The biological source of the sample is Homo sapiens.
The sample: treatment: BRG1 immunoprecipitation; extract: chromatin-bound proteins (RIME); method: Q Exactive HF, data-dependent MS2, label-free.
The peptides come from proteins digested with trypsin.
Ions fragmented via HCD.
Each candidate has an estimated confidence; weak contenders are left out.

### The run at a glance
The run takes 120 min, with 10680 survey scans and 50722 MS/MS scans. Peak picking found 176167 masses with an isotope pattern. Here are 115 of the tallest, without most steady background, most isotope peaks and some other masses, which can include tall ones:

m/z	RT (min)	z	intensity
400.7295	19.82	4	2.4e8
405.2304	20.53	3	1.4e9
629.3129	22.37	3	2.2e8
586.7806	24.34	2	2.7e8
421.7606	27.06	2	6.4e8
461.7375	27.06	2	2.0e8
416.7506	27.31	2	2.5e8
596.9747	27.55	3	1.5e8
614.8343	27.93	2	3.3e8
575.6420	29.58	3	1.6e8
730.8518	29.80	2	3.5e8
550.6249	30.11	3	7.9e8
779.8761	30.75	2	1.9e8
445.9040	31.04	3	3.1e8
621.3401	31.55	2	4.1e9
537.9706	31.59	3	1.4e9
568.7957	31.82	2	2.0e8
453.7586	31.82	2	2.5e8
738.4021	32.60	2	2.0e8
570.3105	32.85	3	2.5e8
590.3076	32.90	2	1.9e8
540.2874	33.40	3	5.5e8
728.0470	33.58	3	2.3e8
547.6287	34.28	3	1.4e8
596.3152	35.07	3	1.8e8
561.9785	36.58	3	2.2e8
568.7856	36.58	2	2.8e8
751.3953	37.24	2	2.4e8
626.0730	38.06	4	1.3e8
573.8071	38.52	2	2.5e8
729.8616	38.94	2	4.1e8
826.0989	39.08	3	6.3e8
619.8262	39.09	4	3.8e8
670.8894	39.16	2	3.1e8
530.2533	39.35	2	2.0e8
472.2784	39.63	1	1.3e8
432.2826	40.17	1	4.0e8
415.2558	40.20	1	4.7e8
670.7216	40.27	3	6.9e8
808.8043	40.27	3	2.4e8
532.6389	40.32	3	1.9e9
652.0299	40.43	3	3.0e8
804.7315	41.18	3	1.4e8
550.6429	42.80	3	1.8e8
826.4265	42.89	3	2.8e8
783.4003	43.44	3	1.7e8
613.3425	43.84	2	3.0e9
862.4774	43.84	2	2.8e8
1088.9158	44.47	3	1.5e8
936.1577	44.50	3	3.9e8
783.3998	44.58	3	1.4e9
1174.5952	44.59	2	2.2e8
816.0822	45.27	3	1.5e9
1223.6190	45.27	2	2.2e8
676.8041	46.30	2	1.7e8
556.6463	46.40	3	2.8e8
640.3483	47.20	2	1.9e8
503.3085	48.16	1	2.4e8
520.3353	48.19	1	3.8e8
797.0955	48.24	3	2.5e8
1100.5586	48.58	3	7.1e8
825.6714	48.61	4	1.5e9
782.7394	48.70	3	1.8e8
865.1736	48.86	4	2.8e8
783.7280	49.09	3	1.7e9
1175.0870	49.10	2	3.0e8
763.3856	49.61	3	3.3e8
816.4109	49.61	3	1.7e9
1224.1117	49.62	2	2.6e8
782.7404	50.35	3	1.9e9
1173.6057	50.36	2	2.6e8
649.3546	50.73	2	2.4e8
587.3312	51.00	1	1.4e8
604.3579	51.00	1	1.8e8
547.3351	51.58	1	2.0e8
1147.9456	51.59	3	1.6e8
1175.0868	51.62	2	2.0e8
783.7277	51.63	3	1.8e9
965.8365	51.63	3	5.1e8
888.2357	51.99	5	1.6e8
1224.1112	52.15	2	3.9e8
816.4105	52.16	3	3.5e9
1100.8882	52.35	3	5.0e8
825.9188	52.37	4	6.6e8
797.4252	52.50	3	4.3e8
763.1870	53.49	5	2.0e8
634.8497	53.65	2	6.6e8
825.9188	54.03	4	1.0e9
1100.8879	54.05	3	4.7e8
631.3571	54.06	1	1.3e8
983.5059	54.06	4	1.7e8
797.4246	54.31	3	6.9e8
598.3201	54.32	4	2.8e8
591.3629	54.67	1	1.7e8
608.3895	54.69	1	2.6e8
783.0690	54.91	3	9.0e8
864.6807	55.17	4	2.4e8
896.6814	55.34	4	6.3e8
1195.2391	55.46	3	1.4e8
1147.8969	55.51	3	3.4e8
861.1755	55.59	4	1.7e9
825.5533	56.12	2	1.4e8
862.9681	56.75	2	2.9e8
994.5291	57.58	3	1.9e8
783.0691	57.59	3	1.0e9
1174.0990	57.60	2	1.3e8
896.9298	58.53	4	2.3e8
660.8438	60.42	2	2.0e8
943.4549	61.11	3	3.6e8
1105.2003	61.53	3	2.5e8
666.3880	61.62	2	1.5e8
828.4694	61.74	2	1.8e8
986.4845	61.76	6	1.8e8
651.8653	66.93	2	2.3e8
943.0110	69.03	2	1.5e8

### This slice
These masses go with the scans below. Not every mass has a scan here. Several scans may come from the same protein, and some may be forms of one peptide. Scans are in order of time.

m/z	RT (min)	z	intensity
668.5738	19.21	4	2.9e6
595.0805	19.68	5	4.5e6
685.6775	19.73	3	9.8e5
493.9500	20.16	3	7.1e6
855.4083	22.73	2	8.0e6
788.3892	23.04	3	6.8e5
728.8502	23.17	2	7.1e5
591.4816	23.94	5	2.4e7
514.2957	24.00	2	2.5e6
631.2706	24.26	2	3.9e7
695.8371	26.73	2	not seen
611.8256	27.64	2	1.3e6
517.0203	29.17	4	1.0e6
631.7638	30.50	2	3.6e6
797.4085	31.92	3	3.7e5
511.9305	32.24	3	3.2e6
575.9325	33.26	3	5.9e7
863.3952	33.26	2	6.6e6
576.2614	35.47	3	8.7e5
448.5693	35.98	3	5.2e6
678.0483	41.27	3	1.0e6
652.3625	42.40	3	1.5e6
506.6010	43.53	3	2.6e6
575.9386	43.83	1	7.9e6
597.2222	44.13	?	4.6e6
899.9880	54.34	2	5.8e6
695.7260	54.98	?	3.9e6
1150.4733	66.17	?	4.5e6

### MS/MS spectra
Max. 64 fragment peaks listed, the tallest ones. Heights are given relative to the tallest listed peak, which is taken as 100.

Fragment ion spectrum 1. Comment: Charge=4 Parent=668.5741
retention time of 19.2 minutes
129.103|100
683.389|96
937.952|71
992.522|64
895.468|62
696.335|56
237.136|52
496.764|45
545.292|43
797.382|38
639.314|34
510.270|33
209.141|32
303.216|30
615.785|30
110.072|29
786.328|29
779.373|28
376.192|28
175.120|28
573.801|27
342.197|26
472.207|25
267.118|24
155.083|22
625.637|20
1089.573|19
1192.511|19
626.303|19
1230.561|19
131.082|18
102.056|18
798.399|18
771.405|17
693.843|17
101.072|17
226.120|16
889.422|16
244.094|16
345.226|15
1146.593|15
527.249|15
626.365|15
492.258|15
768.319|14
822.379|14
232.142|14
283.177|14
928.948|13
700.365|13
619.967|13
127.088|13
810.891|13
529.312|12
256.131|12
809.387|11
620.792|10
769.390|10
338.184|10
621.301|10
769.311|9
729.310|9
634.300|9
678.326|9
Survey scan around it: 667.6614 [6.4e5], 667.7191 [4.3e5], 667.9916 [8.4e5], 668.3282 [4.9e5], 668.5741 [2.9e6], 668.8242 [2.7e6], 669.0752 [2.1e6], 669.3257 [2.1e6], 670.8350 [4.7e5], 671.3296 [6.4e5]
Likeliest peptide: HVTTAEGTPGTTDQEGPPPDGPPEKR (confidence 0.99)
Assigned peaks:
101.07	immonium Q
102.06	immonium E
110.07	immonium H
127.09	int PG-CO
155.08	int PG
175.12	y_1
209.14	a_2
237.14	b_2
244.09	int DQ
256.13	int GTP
303.22	y_2
338.18	b_3
342.20	y_6++
472.21	int PGTTD
492.26	b_5-H2O
496.76	y_9++
510.27	b_5
529.31	y_4
545.29	y_10++
573.80	y_11++
621.30	b_6-H2O
625.64	y_18+++
626.37	y_5
639.31	b_6
678.33	y_20+++
683.39	y_6
693.84	y_13-NH3++
696.34	b_7
769.39	a_8
779.37	b_8-H2O
797.38	b_8
889.42	y_17++
895.47	y_8
928.95	y_18-H2O++
937.95	y_18++
992.52	y_9
1089.57	y_10
1146.59	y_11

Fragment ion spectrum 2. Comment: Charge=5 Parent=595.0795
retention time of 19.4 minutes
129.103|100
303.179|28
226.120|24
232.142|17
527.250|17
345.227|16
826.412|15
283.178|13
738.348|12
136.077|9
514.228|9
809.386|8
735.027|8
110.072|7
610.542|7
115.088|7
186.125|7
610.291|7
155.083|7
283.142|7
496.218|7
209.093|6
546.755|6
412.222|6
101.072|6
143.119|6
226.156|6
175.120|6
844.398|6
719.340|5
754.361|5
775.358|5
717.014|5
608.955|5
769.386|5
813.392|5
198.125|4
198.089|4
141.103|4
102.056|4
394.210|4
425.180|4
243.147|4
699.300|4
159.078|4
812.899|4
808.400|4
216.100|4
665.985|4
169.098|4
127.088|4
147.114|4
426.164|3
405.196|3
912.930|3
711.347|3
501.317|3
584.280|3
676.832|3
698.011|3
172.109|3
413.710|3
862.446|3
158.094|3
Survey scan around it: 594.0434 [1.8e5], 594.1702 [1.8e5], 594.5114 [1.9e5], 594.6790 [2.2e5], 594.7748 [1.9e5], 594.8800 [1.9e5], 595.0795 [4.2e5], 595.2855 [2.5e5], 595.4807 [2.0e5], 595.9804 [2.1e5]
Likeliest peptide: QSTGSAPQGPAYHGVNRTDEM[+15.9949]LHTDQR at M+2 (confidence 0.75); else QSTGSAPQ[+0.9840]GPAYHGVNRTDEM[+15.9949]LHTDQR at M+1 (confidence 0.10)
Either deamidation, or the instrument picked a heavier isotope.
Assigned peaks under the best match:
101.07	a_1
102.06	immonium E
110.07	immonium H
136.08	immonium Y
158.09	y_1-NH3
175.12	y_1
198.09	b_2-H2O
216.10	b_2
226.12	int GPA
283.14	int PQG
303.18	y_2
514.23	b_6-H2O
608.96	y_15+++
719.34	y_18+++
738.35	y_19+++
813.39	y_21+++
844.40	y_14++
912.93	y_15++

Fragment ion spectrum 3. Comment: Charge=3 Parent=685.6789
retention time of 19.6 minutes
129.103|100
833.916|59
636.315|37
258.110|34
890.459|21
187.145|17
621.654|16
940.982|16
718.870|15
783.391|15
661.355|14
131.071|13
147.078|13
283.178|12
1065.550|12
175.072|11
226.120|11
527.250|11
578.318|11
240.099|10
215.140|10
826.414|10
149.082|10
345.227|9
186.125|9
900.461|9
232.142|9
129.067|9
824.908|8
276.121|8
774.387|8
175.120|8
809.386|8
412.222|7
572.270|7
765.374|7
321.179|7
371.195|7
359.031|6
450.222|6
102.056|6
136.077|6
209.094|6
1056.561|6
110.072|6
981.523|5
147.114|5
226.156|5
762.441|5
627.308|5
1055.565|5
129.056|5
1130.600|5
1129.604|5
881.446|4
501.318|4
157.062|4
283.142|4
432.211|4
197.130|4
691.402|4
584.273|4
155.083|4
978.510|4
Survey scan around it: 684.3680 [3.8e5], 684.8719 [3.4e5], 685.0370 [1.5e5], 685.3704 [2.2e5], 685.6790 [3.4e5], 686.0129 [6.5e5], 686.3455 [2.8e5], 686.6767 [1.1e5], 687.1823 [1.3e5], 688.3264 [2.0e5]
Likeliest peptide: SSTLTEDGAKSSEAIKESSK (confidence 0.99)
Assigned peaks:
102.06	immonium E
129.07	int GA
129.10	y_1-H2O
147.08	a_2
147.11	y_1
157.06	b_2-H2O
175.07	b_2
187.15	int TL-CO
197.13	int TL-H2O
215.14	int TL
258.11	b_3-H2O
276.12	b_3
321.18	y_3
371.20	b_4-H2O
432.21	y_4-H2O
450.22	y_4
578.32	y_5
661.36	y_13++
691.40	y_6
718.87	y_14++
762.44	y_7
774.39	y_15-H2O++
783.39	y_15++
824.91	y_16-H2O++
833.92	y_16++
881.45	y_17-H2O++
890.46	y_17++
940.98	y_18++
978.51	y_9
1065.55	y_10

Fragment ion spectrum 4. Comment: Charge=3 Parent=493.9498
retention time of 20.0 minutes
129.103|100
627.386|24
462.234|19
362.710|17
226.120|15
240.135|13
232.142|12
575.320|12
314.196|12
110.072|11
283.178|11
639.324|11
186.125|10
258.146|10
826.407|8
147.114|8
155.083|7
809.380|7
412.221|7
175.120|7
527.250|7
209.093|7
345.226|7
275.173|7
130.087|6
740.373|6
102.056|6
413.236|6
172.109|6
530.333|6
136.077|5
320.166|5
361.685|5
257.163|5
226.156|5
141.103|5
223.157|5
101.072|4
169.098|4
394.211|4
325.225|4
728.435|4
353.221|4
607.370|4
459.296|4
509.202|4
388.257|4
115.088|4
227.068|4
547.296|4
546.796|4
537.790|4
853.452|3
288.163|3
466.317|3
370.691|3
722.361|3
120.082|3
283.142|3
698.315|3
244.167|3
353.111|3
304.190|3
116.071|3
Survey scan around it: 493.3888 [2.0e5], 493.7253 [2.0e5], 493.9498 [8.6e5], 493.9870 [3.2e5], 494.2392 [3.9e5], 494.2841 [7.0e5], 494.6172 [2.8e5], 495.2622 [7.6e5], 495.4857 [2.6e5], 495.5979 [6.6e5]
Likeliest peptide: [-17.0265]-QRGKGEITPAAIQK (confidence 0.99)
Assigned peaks:
101.07	immonium Q
102.06	immonium E
129.10	y_1-H2O
130.09	y_1-NH3
147.11	y_1
240.14	int PAA
257.16	y_2-H2O
258.15	y_2-NH3
275.17	y_2
314.20	y_6++
320.17	b_6++
353.22	int PAAI
388.26	y_3
459.30	y_4
530.33	y_5
537.79	b_11-H2O++
546.80	b_11++
547.30	b_11++ M+1
627.39	y_6
639.32	b_6
728.44	y_7
853.45	b_8

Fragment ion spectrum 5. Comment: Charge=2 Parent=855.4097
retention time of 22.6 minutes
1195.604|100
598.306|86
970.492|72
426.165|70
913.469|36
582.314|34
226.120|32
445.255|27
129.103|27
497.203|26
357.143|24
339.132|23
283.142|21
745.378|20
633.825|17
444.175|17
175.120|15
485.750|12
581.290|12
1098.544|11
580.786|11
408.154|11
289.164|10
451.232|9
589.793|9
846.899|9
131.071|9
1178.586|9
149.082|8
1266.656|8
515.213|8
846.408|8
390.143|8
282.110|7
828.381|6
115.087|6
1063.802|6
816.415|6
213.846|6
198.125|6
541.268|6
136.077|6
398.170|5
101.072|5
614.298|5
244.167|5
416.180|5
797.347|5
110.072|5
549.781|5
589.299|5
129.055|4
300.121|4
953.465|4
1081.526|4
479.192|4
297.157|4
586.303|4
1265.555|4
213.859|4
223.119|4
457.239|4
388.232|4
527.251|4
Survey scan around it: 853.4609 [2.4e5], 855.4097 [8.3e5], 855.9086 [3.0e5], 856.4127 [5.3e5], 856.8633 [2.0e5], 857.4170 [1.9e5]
Likeliest peptide: [-17.0265]-QSTGSAPQGPAYHGVNR (confidence 0.99)
Assigned peaks:
101.07	immonium Q
110.07	immonium H
136.08	immonium Y
175.12	y_1
198.13	int PQ-CO
226.12	int PQ
282.11	b_3-H2O
283.14	int PQG
289.16	y_2
297.16	int APQ
300.12	b_3
339.13	b_4-H2O
357.14	b_4
388.23	y_3
416.18	a_5
426.17	b_5-H2O
444.18	b_5
445.26	y_4
451.23	int PQGPA
457.24	y_8++
485.75	y_9++
497.20	b_6-H2O
515.21	b_6
541.27	y_10-NH3++
549.78	y_10++
582.31	y_5
589.79	y_11-NH3++
598.31	y_11++
614.30	int PQGPAY
633.83	y_12++
745.38	y_6
797.35	b_9
816.42	y_7
846.41	precursor-H2O++
846.90	precursor-NH3++
913.47	y_8
953.47	y_9-NH3
970.49	y_9
1081.53	y_10-NH3
1098.54	y_10
1178.59	y_11-NH3
1195.60	y_11
1265.56	b_13

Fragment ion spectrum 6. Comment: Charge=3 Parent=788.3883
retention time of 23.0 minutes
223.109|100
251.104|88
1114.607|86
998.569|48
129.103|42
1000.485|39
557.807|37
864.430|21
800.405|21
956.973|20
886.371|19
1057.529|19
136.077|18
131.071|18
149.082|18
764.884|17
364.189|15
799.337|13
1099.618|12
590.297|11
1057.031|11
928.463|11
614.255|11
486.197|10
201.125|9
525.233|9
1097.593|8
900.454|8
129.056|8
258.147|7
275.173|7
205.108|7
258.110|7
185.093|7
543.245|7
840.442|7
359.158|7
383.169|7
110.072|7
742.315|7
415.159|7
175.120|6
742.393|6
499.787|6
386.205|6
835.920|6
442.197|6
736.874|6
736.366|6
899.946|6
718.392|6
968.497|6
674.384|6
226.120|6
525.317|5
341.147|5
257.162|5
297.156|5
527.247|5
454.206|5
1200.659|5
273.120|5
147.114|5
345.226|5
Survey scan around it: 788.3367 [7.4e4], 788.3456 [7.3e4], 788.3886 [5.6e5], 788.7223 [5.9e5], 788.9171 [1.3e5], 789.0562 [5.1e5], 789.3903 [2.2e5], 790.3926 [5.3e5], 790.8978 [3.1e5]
Likeliest peptide: SYLSGGAGAAGGGGADPGNKKWEQK (confidence 0.99)
Assigned peaks:
129.10	y_1-H2O
136.08	immonium Y
147.11	y_1
201.13	int LS
223.11	a_2
251.10	b_2
257.16	y_2-H2O
258.11	int EQ
258.15	y_2-NH3
273.12	int SGGA
275.17	y_2
341.15	int GADP
364.19	b_3
386.21	y_3-H2O
525.32	int PGNKK
557.81	y_9++
590.30	y_4
718.39	y_5
736.37	y_14++
736.87	y_14++ M+1
764.88	y_15++
800.41	y_16++
835.92	y_17++
864.43	y_18++
899.95	y_19++
900.45	y_19++ M+1
928.46	y_20++
956.97	y_21++
1000.49	y_22++
1057.03	y_23++
1057.53	y_23++ M+1
1114.61	y_9

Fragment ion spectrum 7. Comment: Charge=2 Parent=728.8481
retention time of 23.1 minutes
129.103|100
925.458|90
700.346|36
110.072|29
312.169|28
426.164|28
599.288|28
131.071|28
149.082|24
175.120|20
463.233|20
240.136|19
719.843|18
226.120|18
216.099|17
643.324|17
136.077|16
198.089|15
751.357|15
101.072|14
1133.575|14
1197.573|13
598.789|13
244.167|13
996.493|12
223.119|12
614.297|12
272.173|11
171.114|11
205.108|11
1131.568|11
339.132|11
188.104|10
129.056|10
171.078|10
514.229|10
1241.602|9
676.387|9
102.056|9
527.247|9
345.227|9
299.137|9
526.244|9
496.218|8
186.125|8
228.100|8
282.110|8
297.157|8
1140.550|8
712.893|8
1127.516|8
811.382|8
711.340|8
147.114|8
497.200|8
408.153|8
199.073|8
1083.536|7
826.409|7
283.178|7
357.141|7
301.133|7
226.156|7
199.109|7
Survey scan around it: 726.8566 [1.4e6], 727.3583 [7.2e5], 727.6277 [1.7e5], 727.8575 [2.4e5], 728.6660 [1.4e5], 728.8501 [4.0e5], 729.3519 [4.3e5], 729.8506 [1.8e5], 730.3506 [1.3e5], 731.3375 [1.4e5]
Likeliest peptide: QSTGSAPQGPAYHGV (confidence 0.99)
Assigned peaks:
101.07	a_1
110.07	immonium H
136.08	immonium Y
188.10	a_2
198.09	b_2-H2O
199.07	b_2-NH3
216.10	b_2
226.12	int PQ
297.16	int APQ
299.14	b_3-H2O
301.13	int YH
312.17	y_3
357.14	b_4-NH3
463.23	y_9++
514.23	b_6-H2O
526.24	int PAYHG
614.30	int PQGPAY
643.32	y_6
700.35	y_7
719.84	precursor-H2O++
811.38	y_8-NH3
925.46	y_9
996.49	y_10
1083.54	y_11
1127.52	b_12-H2O
1140.55	y_12
1241.60	y_13

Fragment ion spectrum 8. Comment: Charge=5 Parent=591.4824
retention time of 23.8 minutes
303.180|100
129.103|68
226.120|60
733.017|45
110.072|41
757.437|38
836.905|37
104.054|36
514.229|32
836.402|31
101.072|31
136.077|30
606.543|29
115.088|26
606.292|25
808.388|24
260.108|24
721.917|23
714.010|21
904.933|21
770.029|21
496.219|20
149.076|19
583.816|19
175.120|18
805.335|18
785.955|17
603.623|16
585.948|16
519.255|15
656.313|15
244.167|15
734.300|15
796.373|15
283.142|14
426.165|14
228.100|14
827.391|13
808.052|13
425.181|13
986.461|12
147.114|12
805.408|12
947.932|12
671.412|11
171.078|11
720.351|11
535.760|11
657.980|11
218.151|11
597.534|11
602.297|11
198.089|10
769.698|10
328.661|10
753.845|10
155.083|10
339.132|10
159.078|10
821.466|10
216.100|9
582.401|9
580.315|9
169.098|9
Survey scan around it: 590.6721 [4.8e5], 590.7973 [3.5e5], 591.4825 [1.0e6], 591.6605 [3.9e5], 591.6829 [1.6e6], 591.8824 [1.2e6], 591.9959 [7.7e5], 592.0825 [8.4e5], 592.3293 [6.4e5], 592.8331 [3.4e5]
Likeliest peptide: QSTGSAPQGPAYHGVNRTDEMLHTDQR (confidence 0.90)
Assigned peaks:
101.07	a_1
104.05	immonium M
110.07	immonium H
136.08	immonium Y
155.08	int GP
159.08	int TG
169.10	int AP
175.12	y_1
198.09	b_2-H2O
216.10	b_2
226.12	int PQ
283.14	int PQG
303.18	y_2
328.66	y_5++
514.23	b_6-H2O
519.26	y_4
603.62	y_15+++
656.31	y_5
657.98	y_16+++
714.01	y_18+++
733.02	y_19+++
808.05	y_21+++
808.39	y_21+++ M+1
827.39	y_14-H2O++
836.40	y_14++
836.91	y_14++ M+1
904.93	y_15++
986.46	y_16++

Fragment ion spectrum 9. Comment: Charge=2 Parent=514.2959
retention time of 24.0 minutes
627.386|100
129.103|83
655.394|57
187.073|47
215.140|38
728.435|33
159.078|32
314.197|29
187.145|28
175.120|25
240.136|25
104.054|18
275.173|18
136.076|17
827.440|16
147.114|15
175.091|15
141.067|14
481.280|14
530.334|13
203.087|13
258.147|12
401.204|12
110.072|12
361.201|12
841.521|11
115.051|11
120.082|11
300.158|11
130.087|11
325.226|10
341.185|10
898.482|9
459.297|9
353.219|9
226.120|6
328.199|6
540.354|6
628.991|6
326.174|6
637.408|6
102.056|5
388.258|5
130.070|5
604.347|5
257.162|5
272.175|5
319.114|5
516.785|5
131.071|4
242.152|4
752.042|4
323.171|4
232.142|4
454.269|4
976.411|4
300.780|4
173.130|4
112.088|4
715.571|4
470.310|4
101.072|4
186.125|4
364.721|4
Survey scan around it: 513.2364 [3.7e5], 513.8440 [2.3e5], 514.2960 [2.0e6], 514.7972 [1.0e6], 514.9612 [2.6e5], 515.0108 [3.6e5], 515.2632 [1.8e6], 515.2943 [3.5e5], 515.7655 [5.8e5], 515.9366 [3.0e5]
Compared with scan 4, the neutral mass is about 452.25 Da lighter. The peaks in common include scan 4's y_1, y_2, y_3, y_4, y_5, y_6, y_6++ and y_7. Shifted by that mass: scan 4's b_6 to 187.07 (b_2 here), b_8 to 401.20 (b_4 here).
Likeliest peptide: GEITPAAIQK (confidence 0.99)
Assigned peaks:
101.07	immonium Q
102.06	immonium E
129.10	y_1-H2O
130.09	y_1-NH3
147.11	y_1
159.08	a_2
187.07	b_2
240.14	int PAA
257.16	y_2-H2O
258.15	y_2-NH3
275.17	y_2
300.16	b_3
314.20	y_6++
341.19	int TPAA
353.22	int PAAI
364.72	y_7++
388.26	y_3
401.20	b_4
459.30	y_4
481.28	int PAAIQ
530.33	y_5
627.39	y_6
728.44	y_7
841.52	y_8

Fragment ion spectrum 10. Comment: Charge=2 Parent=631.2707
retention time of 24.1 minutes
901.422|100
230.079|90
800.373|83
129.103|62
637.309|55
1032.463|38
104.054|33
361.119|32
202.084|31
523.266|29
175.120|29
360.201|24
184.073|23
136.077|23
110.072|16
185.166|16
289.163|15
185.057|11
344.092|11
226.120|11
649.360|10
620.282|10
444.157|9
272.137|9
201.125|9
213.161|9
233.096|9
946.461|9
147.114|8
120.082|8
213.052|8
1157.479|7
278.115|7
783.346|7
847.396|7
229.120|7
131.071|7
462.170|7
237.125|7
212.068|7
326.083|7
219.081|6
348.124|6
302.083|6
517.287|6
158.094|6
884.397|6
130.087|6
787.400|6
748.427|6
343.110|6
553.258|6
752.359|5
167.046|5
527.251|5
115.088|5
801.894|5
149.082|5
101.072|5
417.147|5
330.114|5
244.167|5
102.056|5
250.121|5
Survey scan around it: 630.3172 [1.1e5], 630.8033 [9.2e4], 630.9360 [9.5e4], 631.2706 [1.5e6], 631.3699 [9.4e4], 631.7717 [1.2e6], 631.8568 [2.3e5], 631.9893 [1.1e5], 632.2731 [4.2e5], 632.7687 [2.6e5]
Likeliest peptide: NDMTYNYANR (confidence 0.99)
Assigned peaks:
104.05	immonium M
136.08	immonium Y
158.09	y_1-NH3
175.12	y_1
202.08	a_2
212.07	b_2-H2O
213.05	b_2-NH3
230.08	b_2
233.10	int MT
250.12	int YN-CO
272.14	y_2-NH3
278.12	int YN
289.16	y_2
330.11	int DMT-H2O
343.11	b_3-H2O
344.09	b_3-NH3
348.12	int DMT
360.20	y_3
361.12	b_3
444.16	b_4-H2O
462.17	b_4
523.27	y_4
620.28	y_5-NH3
637.31	y_5
783.35	y_6-NH3
800.37	y_6
884.40	y_7-NH3
901.42	y_7
1032.46	y_8

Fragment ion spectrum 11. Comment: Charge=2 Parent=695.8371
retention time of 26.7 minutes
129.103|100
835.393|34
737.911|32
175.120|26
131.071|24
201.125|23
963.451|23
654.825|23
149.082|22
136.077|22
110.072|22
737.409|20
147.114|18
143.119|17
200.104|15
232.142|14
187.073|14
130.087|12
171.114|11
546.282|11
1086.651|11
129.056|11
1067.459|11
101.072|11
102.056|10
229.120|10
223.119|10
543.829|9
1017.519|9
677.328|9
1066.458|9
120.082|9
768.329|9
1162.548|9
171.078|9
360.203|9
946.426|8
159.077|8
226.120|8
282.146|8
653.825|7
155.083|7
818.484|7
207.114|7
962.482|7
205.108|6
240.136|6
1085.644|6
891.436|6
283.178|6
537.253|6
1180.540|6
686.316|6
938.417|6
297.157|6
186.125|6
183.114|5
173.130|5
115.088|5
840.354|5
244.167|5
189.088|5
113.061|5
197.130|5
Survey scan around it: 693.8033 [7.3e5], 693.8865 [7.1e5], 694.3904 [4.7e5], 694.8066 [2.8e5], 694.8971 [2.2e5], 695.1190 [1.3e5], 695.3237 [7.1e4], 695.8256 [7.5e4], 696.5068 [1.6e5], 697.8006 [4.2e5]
Likeliest peptide: EVAQQGTMWQGR (confidence 0.99)
Assigned peaks:
101.07	immonium Q
102.06	a_1
175.12	y_1
201.13	a_2
229.12	b_2
232.14	y_2
282.15	b_3-H2O
360.20	y_3
537.25	y_9-H2O++
546.28	y_4
677.33	y_5
835.39	y_7
946.43	y_8-NH3
963.45	y_8
1162.55	y_10

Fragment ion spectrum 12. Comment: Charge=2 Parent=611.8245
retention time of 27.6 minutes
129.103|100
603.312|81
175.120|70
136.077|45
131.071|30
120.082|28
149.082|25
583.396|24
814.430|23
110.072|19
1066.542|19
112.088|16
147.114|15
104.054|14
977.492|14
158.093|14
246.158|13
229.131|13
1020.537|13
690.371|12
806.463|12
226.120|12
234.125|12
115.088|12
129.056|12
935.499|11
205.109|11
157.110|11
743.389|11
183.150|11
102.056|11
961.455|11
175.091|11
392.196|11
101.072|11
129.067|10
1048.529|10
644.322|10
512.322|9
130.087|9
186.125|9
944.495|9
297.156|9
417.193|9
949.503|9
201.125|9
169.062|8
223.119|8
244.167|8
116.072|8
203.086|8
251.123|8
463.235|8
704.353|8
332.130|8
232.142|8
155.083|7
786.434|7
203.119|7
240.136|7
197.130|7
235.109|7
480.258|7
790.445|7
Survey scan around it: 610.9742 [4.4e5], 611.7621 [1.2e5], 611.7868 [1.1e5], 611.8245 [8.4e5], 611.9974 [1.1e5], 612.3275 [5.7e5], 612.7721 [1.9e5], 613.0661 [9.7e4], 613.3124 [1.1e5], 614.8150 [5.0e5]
Likeliest peptide: RMENLVAYAR (confidence 0.99)
Assigned peaks:
102.06	immonium E
104.05	immonium M
112.09	immonium R-NH3
136.08	immonium Y
157.11	y_1-H2O
158.09	y_1-NH3
175.12	y_1
229.13	y_2-NH3
246.16	y_2
392.20	y_3-NH3
417.19	b_3
463.24	y_4-NH3
480.26	y_4
603.31	precursor-NH3++
644.32	b_5
743.39	b_6
786.43	a_7
806.46	y_7
814.43	b_7
935.50	y_8
949.50	a_8
977.49	b_8
1020.54	a_9
1048.53	b_9
1066.54	y_9

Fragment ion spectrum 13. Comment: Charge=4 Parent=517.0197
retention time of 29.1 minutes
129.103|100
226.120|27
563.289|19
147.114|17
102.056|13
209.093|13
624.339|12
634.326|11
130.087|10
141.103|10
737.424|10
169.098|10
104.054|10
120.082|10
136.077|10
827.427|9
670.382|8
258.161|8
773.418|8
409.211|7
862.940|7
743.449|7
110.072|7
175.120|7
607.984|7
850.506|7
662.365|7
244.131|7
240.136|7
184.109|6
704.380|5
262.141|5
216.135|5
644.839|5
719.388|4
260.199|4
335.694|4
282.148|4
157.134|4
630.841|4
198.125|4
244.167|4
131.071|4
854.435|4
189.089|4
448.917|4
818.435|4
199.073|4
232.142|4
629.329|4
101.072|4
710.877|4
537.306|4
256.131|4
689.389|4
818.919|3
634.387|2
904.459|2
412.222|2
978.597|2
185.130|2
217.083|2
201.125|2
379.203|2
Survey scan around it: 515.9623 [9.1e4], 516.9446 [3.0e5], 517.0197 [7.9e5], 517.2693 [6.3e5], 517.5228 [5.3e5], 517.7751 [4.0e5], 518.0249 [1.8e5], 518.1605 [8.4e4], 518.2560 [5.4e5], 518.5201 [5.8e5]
Likeliest peptide: DKPASENSEEKLISKFDK (confidence 0.99)
Assigned peaks:
102.06	immonium E
120.08	immonium F
129.10	y_1-H2O
130.09	y_1-NH3
147.11	y_1
216.14	a_2
226.12	b_2-H2O
244.13	b_2
256.13	int PAS
262.14	y_2
409.21	y_3
412.22	b_4
537.31	y_4
607.98	y_16+++
624.34	y_5
662.37	y_11++
710.88	y_12-NH3++
719.39	y_12++
737.42	y_6
818.92	y_14-NH3++
827.43	y_14++
850.51	y_7
854.44	y_15-NH3++
862.94	y_15++
978.60	y_8

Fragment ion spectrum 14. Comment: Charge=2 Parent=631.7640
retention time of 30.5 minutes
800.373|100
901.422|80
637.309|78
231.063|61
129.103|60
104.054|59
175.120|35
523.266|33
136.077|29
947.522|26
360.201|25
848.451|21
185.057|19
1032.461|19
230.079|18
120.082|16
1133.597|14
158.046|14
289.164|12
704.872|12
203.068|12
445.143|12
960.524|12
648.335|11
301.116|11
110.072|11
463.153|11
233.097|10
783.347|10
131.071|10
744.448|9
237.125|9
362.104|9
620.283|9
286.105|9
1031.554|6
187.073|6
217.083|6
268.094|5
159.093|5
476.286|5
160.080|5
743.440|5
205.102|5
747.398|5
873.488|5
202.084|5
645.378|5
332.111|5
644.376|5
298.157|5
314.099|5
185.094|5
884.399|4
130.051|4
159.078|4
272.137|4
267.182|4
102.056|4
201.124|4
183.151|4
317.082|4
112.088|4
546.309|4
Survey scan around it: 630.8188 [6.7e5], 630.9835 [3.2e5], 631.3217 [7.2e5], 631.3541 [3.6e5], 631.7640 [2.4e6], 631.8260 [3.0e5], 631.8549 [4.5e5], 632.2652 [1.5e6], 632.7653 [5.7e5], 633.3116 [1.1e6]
Relative to scan 10, the neutral mass is about 0.99 Da heavier. The peaks in common include that scan's y_1, y_2, y_3, y_4, y_5, y_6, y_7 and y_8. Moved by the same mass: that scan's b_2 to 231.06, b_3 to 362.10, b_4 to 463.15.
Likeliest peptide: N[+0.9840]DMTYNYANR (confidence 0.98)
Assigned peaks:
104.05	immonium M
112.09	immonium R-NH3
136.08	immonium Y
175.12	y_1
203.07	a_2
205.10	int MT-CO
231.06	b_2
233.10	int MT
272.14	y_2-NH3
289.16	y_2
360.20	y_3
362.10	b_3
445.14	b_4-H2O
463.15	b_4
523.27	y_4
620.28	y_5-NH3
637.31	y_5
783.35	y_6-NH3
800.37	y_6
884.40	y_7-NH3
901.42	y_7
1032.46	y_8

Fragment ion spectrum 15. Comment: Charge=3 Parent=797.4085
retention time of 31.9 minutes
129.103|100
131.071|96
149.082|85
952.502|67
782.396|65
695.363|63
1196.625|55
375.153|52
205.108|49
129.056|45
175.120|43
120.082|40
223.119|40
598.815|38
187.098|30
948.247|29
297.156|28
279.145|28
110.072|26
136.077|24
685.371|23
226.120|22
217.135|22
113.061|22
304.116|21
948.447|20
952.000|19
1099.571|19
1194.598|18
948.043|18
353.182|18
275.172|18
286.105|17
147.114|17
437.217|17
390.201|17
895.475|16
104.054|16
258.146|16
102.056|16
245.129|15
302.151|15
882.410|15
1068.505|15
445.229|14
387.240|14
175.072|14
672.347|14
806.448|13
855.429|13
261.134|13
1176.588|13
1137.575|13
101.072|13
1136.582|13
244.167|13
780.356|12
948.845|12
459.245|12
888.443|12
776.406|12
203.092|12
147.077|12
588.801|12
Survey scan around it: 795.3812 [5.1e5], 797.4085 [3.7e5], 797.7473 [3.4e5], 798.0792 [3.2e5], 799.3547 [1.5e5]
Likeliest peptide: SSEAIKESSKFPFGISPAQSHR (confidence 0.90)
Assigned peaks:
101.07	immonium Q
102.06	immonium E
110.07	immonium H
120.08	immonium F
147.08	a_2
175.07	b_2
175.12	y_1
258.15	int GIS
286.11	b_3-H2O
297.16	int PAQ
302.15	int PFG
304.12	b_3
375.15	b_4
588.80	b_11-H2O++
598.82	y_11++
672.35	y_12++
695.36	y_6
782.40	y_7
895.48	y_8
952.00	y_17++
952.50	y_9
1099.57	y_10
1176.59	b_11-H2O
1194.60	b_11
1196.63	y_11

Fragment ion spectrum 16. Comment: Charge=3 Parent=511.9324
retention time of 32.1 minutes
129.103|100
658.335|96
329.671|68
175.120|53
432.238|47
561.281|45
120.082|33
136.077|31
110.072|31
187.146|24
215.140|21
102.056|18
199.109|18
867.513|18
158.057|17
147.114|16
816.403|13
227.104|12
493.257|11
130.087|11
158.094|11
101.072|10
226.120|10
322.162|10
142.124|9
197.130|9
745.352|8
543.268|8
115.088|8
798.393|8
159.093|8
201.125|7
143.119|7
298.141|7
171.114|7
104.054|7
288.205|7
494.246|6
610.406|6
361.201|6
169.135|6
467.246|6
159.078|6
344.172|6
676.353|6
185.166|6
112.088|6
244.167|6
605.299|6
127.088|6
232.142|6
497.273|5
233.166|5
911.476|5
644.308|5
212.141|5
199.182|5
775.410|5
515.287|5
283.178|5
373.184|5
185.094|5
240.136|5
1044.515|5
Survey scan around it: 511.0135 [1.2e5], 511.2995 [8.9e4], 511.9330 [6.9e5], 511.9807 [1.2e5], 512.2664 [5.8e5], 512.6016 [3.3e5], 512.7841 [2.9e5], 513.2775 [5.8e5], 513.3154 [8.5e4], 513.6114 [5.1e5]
Likeliest peptide: LTM[+15.9949]KDIGTPEAWR (confidence 0.99)
Assigned peaks:
102.06	immonium E
104.05	immonium M
112.09	immonium R-NH3
143.12	int IG-CO
158.09	y_1-NH3
159.08	int GT
159.09	immonium W
171.11	int IG
175.12	y_1
187.15	a_2
197.13	b_2-H2O
199.11	int TP
215.14	b_2
227.10	int PE
298.14	int PEA
329.67	y_5++
344.17	y_2-NH3
361.20	y_2
432.24	y_3
543.27	y_4-H2O
561.28	y_4
605.30	b_5
658.34	y_5
775.41	b_7
798.39	y_7-H2O
816.40	y_7
911.48	y_8-H2O
1044.52	y_9

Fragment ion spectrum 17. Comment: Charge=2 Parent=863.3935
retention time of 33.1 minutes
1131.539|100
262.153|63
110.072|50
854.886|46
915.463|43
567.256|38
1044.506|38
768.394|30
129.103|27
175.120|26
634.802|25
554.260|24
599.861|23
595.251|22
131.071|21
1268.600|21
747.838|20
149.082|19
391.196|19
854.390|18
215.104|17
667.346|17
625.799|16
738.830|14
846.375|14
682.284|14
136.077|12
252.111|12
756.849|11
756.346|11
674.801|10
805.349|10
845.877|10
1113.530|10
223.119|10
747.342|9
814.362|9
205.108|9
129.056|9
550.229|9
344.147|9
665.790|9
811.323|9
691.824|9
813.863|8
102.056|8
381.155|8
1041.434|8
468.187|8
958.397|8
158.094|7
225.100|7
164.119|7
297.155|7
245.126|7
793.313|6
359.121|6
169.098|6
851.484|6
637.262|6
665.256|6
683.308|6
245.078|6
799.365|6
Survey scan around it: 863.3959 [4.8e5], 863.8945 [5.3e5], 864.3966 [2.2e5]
Likeliest peptide: VDENHSEFTLYESR (confidence 0.99)
Assigned peaks:
102.06	immonium E
110.07	immonium H
136.08	immonium Y
158.09	y_1-NH3
175.12	y_1
215.10	b_2
225.10	int HS
245.08	int DE
245.13	y_2-NH3
252.11	int NH
262.15	y_2
344.15	b_3
359.12	int DEN
381.16	int ENH
391.20	y_3
468.19	int ENHS
554.26	y_4
567.26	a_5
595.25	b_5
625.80	y_10-H2O++
634.80	y_10++
665.26	b_6-NH3
667.35	y_5
682.28	b_6
683.31	y_11-NH3++
691.82	y_11++
747.34	y_12-H2O++
747.84	y_12-NH3++
756.35	y_12++
756.85	y_12++ M+1
768.39	y_6
793.31	b_7-H2O
805.35	y_13-NH3++
811.32	b_7
813.86	y_13++
814.36	y_13++ M+1
854.39	precursor-H2O++
854.89	precursor-NH3++
915.46	y_7
958.40	b_8
1041.43	b_9-H2O
1044.51	y_8
1113.53	y_9-H2O
1131.54	y_9
1268.60	y_10

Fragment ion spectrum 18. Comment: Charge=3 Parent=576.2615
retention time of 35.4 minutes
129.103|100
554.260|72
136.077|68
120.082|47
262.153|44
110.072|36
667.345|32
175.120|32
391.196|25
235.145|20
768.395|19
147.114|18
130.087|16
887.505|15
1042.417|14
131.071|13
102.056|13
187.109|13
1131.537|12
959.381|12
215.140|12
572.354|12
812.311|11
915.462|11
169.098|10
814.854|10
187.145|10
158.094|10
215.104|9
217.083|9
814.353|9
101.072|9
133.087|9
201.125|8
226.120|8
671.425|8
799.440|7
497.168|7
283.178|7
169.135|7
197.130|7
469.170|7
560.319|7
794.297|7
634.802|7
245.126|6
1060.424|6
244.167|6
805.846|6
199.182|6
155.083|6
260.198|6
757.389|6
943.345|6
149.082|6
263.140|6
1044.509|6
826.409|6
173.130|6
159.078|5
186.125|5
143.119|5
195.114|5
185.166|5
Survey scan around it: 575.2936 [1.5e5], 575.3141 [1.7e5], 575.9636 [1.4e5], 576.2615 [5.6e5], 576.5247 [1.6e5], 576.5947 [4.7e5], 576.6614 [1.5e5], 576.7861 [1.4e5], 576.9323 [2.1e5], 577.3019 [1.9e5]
Against scan 17, this peptide measures about 0.99 Da heavier. The peaks in common include that scan's y_3, y_4, y_5, y_6, y_7, y_8, y_9 and y_10++. Shifted by that mass, divided by the ion's charge: scan 17's b_7 to 812.31, b_8 to 959.38, y_13++ to 814.35.
Likeliest peptide: VDEN[+0.9840]HSEFTLYESR (confidence 0.95)
Assigned peaks:
102.06	immonium E
110.07	immonium H
120.08	immonium F
136.08	immonium Y
158.09	y_1-NH3
175.12	y_1
187.11	a_2
187.15	int TL-CO
197.13	int TL-H2O
215.10	b_2
215.14	int TL
217.08	int SE
245.13	y_2-NH3
262.15	y_2
391.20	y_3
469.17	int EN[+0.9840]HS
497.17	int DEN[+0.9840]H
554.26	y_4
634.80	y_10++
667.35	y_5
768.40	y_6
794.30	b_7-H2O
805.85	y_13-NH3++
812.31	b_7
814.35	y_13++
814.85	y_13++ M+1
915.46	y_7
959.38	b_8
1042.42	b_9-H2O
1044.51	y_8
1060.42	b_9
1131.54	y_9

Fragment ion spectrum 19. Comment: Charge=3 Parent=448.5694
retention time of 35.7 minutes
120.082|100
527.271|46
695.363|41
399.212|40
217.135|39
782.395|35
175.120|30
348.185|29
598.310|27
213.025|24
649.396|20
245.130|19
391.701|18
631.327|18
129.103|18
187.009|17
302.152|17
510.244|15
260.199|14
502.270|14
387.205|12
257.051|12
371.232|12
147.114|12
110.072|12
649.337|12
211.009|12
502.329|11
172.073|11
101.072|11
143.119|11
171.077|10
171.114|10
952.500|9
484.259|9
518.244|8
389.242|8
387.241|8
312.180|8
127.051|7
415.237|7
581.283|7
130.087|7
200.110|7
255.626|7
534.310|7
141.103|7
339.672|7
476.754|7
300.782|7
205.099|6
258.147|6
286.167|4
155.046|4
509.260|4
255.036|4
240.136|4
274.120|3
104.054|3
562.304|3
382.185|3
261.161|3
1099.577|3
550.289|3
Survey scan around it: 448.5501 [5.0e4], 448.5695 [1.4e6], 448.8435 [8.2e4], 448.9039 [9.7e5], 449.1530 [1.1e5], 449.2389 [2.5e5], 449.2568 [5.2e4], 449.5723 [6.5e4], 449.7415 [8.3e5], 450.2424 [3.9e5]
Relative to scan 15, this peptide measures about 1046.52 Da lighter. Recurring here: that scan's y_1, y_6, y_7, y_9 and y_10.
Likeliest peptide: FPFGISPAQSHR (confidence 0.99)
Assigned peaks:
101.07	immonium Q
110.07	immonium H
120.08	immonium F
143.12	int GI-CO
171.11	int GI
175.12	y_1
200.11	y_3++
205.10	int FG
217.14	a_2
240.14	int GIS-H2O
245.13	b_2
255.63	y_4-NH3++
258.15	int GIS
302.15	int PFG
312.18	y_2
339.67	y_6-NH3++
348.19	y_6++
382.19	y_3-NH3
391.70	y_7++
399.21	y_3
415.24	int PFGI
476.75	y_9++
502.27	int PFGIS
509.26	y_4-H2O
510.24	y_4-NH3
527.27	y_4
534.31	a_5
550.29	y_10++
562.30	b_5
581.28	y_5-NH3
598.31	y_5
631.33	b_6-H2O
649.34	b_6
695.36	y_6
782.40	y_7
952.50	y_9
1099.58	y_10

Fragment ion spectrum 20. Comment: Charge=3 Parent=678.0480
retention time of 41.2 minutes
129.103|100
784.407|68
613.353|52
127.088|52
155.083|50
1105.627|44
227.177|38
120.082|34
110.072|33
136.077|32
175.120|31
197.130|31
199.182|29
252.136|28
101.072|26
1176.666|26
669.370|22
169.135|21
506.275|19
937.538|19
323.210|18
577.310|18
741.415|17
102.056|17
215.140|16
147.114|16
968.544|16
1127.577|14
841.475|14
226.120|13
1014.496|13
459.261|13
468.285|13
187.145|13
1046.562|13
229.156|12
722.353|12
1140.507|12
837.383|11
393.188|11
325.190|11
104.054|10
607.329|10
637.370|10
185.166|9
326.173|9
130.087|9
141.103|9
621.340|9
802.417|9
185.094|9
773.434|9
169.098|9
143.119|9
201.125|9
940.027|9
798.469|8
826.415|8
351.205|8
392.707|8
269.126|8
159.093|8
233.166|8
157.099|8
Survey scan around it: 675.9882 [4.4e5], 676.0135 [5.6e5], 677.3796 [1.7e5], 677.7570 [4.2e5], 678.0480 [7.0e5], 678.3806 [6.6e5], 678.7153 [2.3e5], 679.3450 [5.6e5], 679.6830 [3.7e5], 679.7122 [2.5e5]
Likeliest peptide: GPPVPASHIAPAPVQPPMIR (confidence 0.90)
Assigned peaks:
101.07	immonium Q
104.05	immonium M
110.07	immonium H
127.09	a_2
155.08	b_2
175.12	y_1
252.14	b_3
323.21	a_4
325.19	int PVQ
351.21	b_4
393.19	int PASH
506.28	int PASHI
577.31	int PASHIA
613.35	y_5
741.42	y_6
841.48	y_16++
937.54	y_8
1105.63	y_10
1176.67	y_11

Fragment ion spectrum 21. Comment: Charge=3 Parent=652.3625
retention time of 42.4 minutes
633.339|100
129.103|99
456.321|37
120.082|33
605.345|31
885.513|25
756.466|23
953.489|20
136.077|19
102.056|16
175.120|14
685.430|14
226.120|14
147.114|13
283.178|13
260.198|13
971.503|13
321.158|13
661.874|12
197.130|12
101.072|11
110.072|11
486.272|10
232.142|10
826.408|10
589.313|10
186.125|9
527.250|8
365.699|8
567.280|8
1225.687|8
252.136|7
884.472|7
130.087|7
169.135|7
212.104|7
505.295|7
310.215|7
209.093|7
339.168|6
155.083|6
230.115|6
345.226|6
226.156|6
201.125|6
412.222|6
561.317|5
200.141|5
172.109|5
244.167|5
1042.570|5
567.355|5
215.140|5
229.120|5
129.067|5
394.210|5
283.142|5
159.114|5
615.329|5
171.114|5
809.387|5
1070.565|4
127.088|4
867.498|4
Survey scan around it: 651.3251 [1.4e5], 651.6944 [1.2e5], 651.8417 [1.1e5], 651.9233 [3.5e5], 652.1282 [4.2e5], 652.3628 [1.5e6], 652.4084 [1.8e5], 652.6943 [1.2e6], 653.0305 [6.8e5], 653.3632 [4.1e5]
Likeliest peptide: RDITFPPGSVEATQPVLK (confidence 0.99)
Assigned peaks:
101.07	immonium Q
102.06	immonium E
120.08	immonium F
127.09	int PG-CO
129.10	y_1-H2O
130.09	y_1-NH3
147.11	y_1
155.08	int PG
169.14	int PV-CO
197.13	int PV
201.13	int DI-CO
212.10	int TQ-H2O
215.14	int IT
226.12	int QP
229.12	int DI
230.12	int TQ
252.14	int PPG
260.20	y_2
310.22	int PVL
339.17	int PPGS
365.70	b_6++
456.32	y_4
486.27	b_4
567.28	int PPGSVE
567.36	y_5-NH3
605.35	a_5
615.33	b_5-H2O
633.34	b_5
661.87	y_13++
685.43	y_6
756.47	y_7
867.50	y_8-H2O
884.47	b_8
885.51	y_8
953.49	b_9-H2O
971.50	b_9
1042.57	a_10
1070.57	b_10
1225.69	y_12

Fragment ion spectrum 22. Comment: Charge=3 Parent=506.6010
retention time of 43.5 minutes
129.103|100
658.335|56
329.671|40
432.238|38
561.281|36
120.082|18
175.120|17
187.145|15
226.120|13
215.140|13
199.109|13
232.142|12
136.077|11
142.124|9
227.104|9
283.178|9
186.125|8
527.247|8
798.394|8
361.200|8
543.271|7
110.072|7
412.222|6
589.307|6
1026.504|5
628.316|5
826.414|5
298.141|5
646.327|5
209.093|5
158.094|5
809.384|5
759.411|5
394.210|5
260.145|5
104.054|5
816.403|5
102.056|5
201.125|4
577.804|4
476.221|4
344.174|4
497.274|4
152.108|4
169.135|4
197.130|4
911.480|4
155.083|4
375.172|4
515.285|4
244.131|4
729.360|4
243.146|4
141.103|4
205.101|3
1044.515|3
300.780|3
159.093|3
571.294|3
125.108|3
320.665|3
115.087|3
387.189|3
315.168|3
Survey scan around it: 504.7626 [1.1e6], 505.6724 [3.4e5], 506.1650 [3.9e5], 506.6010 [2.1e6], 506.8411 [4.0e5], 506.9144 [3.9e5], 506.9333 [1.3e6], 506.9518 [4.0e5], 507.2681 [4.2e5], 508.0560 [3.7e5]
Against scan 16, the neutral mass is about 15.99 Da lighter. The peaks in common include that scan's y_1, y_2, y_3, y_4, y_5, y_5++, y_7 and y_9. Moved by the same mass: scan 16's b_5 to 589.31, b_7 to 759.41.
Likeliest peptide: LTMKDIGTPEAWR (confidence 0.99)
Assigned peaks:
102.06	immonium E
104.05	immonium M
158.09	y_1-NH3
159.09	immonium W
175.12	y_1
187.15	a_2
197.13	b_2-H2O
199.11	int TP
209.09	int PE-H2O
215.14	b_2
227.10	int PE
244.13	int KD
260.15	int MK
298.14	int PEA
320.67	y_5-H2O++
329.67	y_5++
344.17	y_2-NH3
361.20	y_2
375.17	int MKD
387.19	int DIGT
432.24	y_3
476.22	int TMKD
543.27	y_4-H2O
561.28	y_4
571.29	b_5-H2O
577.80	y_10-H2O++
589.31	b_5
658.34	y_5
759.41	b_7
798.39	y_7-H2O
816.40	y_7
911.48	y_8-H2O
1026.50	y_9-H2O
1044.52	y_9

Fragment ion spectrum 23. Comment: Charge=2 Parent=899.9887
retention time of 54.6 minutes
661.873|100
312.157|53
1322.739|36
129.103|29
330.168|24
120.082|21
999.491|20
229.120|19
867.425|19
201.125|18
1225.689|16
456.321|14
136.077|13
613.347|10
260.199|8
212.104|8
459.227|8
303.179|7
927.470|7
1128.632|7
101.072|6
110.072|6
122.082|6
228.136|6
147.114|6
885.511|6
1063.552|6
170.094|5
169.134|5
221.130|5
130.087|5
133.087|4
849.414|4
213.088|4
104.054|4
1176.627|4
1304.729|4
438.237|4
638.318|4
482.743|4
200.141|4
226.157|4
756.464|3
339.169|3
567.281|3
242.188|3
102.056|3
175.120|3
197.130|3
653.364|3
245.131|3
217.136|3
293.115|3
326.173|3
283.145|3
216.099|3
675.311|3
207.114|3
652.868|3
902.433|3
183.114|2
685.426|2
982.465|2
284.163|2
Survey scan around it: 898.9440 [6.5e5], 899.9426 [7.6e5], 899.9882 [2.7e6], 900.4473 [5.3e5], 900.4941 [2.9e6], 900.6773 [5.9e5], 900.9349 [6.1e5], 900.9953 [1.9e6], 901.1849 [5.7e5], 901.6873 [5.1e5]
Compared with scan 21, this peptide measures about 156.10 Da lighter. Recurring here: that scan's y_1, y_2, y_4, y_6, y_7, y_8, y_12 and y_13++. Shifted by that mass: that scan's b_4 to 330.17 (b_3 here).
Likeliest peptide: DITFPPGSVEATQPVLK (confidence 0.99)
Assigned peaks:
101.07	immonium Q
102.06	immonium E
120.08	immonium F
129.10	y_1-H2O
130.09	y_1-NH3
147.11	y_1
169.13	int PV-CO
197.13	int PV
201.13	a_2
217.14	int FP-CO
229.12	b_2
242.19	y_2-H2O
245.13	int FP
260.20	y_2
312.16	b_3-H2O
330.17	b_3
339.17	int PPGS
438.24	int PPGSV
456.32	y_4
459.23	b_4-H2O
567.28	int PPGSVE
613.35	y_12++
652.87	y_13-H2O++
653.36	y_13-NH3++
661.87	y_13++
685.43	y_6
756.46	y_7
885.51	y_8
1128.63	y_11
1225.69	y_12
1304.73	y_13-H2O
1322.74	y_13

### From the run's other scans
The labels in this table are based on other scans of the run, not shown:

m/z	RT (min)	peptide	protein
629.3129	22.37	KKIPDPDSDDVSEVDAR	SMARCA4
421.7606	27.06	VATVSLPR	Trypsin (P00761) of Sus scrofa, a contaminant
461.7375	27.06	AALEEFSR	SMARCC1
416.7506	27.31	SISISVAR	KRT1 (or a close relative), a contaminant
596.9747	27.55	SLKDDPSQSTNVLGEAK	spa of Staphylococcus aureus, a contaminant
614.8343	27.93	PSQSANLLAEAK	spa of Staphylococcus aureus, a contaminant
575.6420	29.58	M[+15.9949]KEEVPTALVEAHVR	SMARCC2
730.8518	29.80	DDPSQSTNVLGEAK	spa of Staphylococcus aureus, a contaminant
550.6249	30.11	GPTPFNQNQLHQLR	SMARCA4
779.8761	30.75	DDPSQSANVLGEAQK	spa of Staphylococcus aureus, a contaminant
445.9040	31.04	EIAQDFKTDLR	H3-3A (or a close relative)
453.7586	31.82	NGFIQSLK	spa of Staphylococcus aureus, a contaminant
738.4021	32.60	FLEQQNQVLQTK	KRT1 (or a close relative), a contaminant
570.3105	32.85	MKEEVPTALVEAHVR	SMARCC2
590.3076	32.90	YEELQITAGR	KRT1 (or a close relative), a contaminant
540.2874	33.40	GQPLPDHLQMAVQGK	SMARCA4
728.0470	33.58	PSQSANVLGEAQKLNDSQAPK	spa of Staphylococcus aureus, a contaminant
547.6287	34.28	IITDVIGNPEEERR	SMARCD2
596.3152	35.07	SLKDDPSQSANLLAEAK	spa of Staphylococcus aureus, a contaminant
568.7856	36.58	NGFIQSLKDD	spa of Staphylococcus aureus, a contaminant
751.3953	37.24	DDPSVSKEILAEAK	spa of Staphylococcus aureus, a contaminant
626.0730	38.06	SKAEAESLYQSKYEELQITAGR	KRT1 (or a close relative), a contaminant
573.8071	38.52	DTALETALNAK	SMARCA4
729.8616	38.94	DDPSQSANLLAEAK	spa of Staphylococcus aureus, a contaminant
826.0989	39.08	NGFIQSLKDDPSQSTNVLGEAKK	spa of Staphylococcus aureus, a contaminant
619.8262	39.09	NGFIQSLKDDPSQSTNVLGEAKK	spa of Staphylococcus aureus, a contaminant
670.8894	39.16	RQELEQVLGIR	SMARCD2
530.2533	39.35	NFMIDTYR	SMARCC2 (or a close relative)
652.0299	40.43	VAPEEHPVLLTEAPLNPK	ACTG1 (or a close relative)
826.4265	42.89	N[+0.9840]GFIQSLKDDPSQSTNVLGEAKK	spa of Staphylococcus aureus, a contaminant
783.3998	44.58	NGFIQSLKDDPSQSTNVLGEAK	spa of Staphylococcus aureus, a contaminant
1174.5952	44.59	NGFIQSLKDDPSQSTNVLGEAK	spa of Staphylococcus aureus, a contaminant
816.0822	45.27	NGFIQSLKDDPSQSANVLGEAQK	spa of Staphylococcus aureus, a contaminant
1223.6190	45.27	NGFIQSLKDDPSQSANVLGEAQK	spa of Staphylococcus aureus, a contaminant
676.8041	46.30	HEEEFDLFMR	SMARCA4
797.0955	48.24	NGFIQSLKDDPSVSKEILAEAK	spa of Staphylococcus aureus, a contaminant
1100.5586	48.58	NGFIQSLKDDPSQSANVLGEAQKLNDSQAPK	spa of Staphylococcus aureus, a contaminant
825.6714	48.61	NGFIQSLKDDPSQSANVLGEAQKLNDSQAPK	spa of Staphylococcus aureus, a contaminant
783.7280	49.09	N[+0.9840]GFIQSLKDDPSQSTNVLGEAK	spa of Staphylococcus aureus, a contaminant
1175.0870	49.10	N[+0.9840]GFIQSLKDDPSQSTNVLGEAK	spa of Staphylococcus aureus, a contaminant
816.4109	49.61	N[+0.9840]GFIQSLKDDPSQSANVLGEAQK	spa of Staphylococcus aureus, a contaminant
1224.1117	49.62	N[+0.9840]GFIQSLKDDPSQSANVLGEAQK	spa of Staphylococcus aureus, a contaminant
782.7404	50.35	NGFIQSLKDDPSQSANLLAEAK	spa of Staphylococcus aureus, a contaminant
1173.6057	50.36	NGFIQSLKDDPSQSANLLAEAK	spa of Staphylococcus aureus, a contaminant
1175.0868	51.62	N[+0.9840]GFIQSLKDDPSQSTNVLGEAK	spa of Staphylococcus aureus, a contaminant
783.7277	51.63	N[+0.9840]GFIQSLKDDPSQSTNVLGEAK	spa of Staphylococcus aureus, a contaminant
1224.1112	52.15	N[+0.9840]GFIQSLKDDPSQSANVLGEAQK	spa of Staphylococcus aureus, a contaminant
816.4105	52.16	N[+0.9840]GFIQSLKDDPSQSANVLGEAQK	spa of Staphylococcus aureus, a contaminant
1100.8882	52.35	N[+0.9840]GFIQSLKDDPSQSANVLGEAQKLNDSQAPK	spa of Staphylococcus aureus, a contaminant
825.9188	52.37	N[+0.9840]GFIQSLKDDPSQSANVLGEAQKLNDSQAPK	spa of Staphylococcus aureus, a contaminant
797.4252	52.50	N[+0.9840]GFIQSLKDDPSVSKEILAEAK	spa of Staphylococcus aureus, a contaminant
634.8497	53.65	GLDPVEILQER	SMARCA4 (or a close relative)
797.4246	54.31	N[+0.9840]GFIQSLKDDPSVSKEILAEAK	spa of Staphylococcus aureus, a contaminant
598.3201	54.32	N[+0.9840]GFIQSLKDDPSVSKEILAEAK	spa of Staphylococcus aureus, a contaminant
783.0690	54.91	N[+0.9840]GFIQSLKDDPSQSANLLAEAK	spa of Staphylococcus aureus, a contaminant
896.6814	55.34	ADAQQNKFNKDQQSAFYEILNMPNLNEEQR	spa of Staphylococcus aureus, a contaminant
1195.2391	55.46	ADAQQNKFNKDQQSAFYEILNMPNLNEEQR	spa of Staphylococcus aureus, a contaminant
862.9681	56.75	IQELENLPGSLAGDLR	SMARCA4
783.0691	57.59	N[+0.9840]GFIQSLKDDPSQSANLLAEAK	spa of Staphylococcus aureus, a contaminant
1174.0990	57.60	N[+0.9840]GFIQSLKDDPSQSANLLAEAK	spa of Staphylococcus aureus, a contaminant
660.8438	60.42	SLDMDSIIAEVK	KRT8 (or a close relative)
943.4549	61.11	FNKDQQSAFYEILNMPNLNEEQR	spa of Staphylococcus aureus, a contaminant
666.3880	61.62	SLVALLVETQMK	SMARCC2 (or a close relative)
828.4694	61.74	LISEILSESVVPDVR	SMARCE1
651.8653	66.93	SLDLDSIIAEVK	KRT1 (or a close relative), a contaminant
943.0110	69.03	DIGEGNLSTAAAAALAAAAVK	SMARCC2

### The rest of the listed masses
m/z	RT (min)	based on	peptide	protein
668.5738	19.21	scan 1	HVTTAEGTPGTTDQEGPPPDGPPEKR	ARID1A
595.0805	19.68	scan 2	QSTGSAPQGPAYHGVNRTDEM[+15.9949]LHTDQR at M+2 (uncertain)	ARID1A
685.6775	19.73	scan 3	SSTLTEDGAKSSEAIKESSK	ARID1A
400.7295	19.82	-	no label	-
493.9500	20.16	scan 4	[-17.0265]-QRGKGEITPAAIQK	SS18
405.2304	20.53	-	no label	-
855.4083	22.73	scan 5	[-17.0265]-QSTGSAPQGPAYHGVNR	ARID1A
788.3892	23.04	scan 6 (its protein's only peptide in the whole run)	SYLSGGAGAAGGGGADPGNKKWEQK	YY1 (rests on one peptide)
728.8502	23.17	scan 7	QSTGSAPQGPAYHGV	ARID1A
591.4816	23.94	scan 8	QSTGSAPQGPAYHGVNRTDEMLHTDQR	ARID1A
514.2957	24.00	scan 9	GEITPAAIQK	SS18
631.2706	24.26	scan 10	NDMTYNYANR	ARID1A
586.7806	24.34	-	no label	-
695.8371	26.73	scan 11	EVAQQGTMWQGR	ARID1A
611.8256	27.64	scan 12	RMENLVAYAR	EP300
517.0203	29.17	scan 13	DKPASENSEEKLISKFDK	ARID1A
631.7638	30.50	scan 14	N[+0.9840]DMTYNYANR	ARID1A
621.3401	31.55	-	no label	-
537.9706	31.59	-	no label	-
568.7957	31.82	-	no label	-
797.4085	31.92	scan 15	SSEAIKESSKFPFGISPAQSHR	ARID1A
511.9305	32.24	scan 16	LTM[+15.9949]KDIGTPEAWR	ARID1A
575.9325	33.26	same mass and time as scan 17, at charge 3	VDENHSEFTLYESR	ARID1A
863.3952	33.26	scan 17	VDENHSEFTLYESR	ARID1A
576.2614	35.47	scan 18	VDEN[+0.9840]HSEFTLYESR	ARID1A
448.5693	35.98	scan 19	FPFGISPAQSHR	ARID1A
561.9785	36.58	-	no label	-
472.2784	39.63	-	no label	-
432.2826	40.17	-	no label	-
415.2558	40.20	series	probably an ethoxylated polymer, one of a series 44.026 Da apart in neutral mass	-
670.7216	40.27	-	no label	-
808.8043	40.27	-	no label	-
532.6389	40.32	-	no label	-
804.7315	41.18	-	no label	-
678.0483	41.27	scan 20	GPPVPASHIAPAPVQPPMIR	ARID1A
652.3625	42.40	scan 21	RDITFPPGSVEATQPVLK	ARID1A
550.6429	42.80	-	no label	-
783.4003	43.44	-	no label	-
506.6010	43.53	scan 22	LTMKDIGTPEAWR	ARID1A
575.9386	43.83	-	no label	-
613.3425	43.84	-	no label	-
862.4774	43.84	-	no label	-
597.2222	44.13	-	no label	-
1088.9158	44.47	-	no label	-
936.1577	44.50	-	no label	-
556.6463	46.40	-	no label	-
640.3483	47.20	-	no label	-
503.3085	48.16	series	probably an ethoxylated polymer, one of a series 44.026 Da apart in neutral mass	-
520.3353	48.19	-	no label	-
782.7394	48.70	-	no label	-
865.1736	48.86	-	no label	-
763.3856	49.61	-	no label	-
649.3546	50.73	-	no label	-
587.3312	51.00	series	probably an ethoxylated polymer, one of a series 44.026 Da apart in neutral mass	-
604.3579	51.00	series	probably an ethoxylated polymer, one of a series 44.026 Da apart in neutral mass	-
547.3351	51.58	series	probably an ethoxylated polymer, one of a series 44.026 Da apart in neutral mass	-
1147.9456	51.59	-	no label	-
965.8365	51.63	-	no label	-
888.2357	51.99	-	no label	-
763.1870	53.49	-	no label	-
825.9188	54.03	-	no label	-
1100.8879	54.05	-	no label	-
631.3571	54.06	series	probably an ethoxylated polymer, one of a series 44.026 Da apart in neutral mass	-
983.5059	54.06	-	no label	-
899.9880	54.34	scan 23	DITFPPGSVEATQPVLK	ARID1A
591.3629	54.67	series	probably an ethoxylated polymer, one of a series 44.026 Da apart in neutral mass	-
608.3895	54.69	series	probably an ethoxylated polymer, one of a series 44.026 Da apart in neutral mass	-
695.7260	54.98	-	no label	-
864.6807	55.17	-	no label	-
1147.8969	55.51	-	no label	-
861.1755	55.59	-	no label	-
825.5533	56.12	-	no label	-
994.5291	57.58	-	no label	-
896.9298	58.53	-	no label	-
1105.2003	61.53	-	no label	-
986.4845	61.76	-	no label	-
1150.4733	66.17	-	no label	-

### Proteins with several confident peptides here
- Scans 1, 2, 3, 5, 7, 8, 10, 11, 13, 14, 15, 16, 17, 18, 19, 20, 21, 22 and 23: 15 peptides of AT-rich interactive domain-containing protein 1A (ARID1A, O14497). These scans cover residues 1490-1538, 1617-1654, 1659-1671, 1794-1811, 1881-1906, 1919-1950 and 2244-2257 of its 2285 residues.
- Scans 4 and 9: 2 peptides of Protein SSXT (SS18, Q15532). These scans cover residues 10-23 of its 418 residues.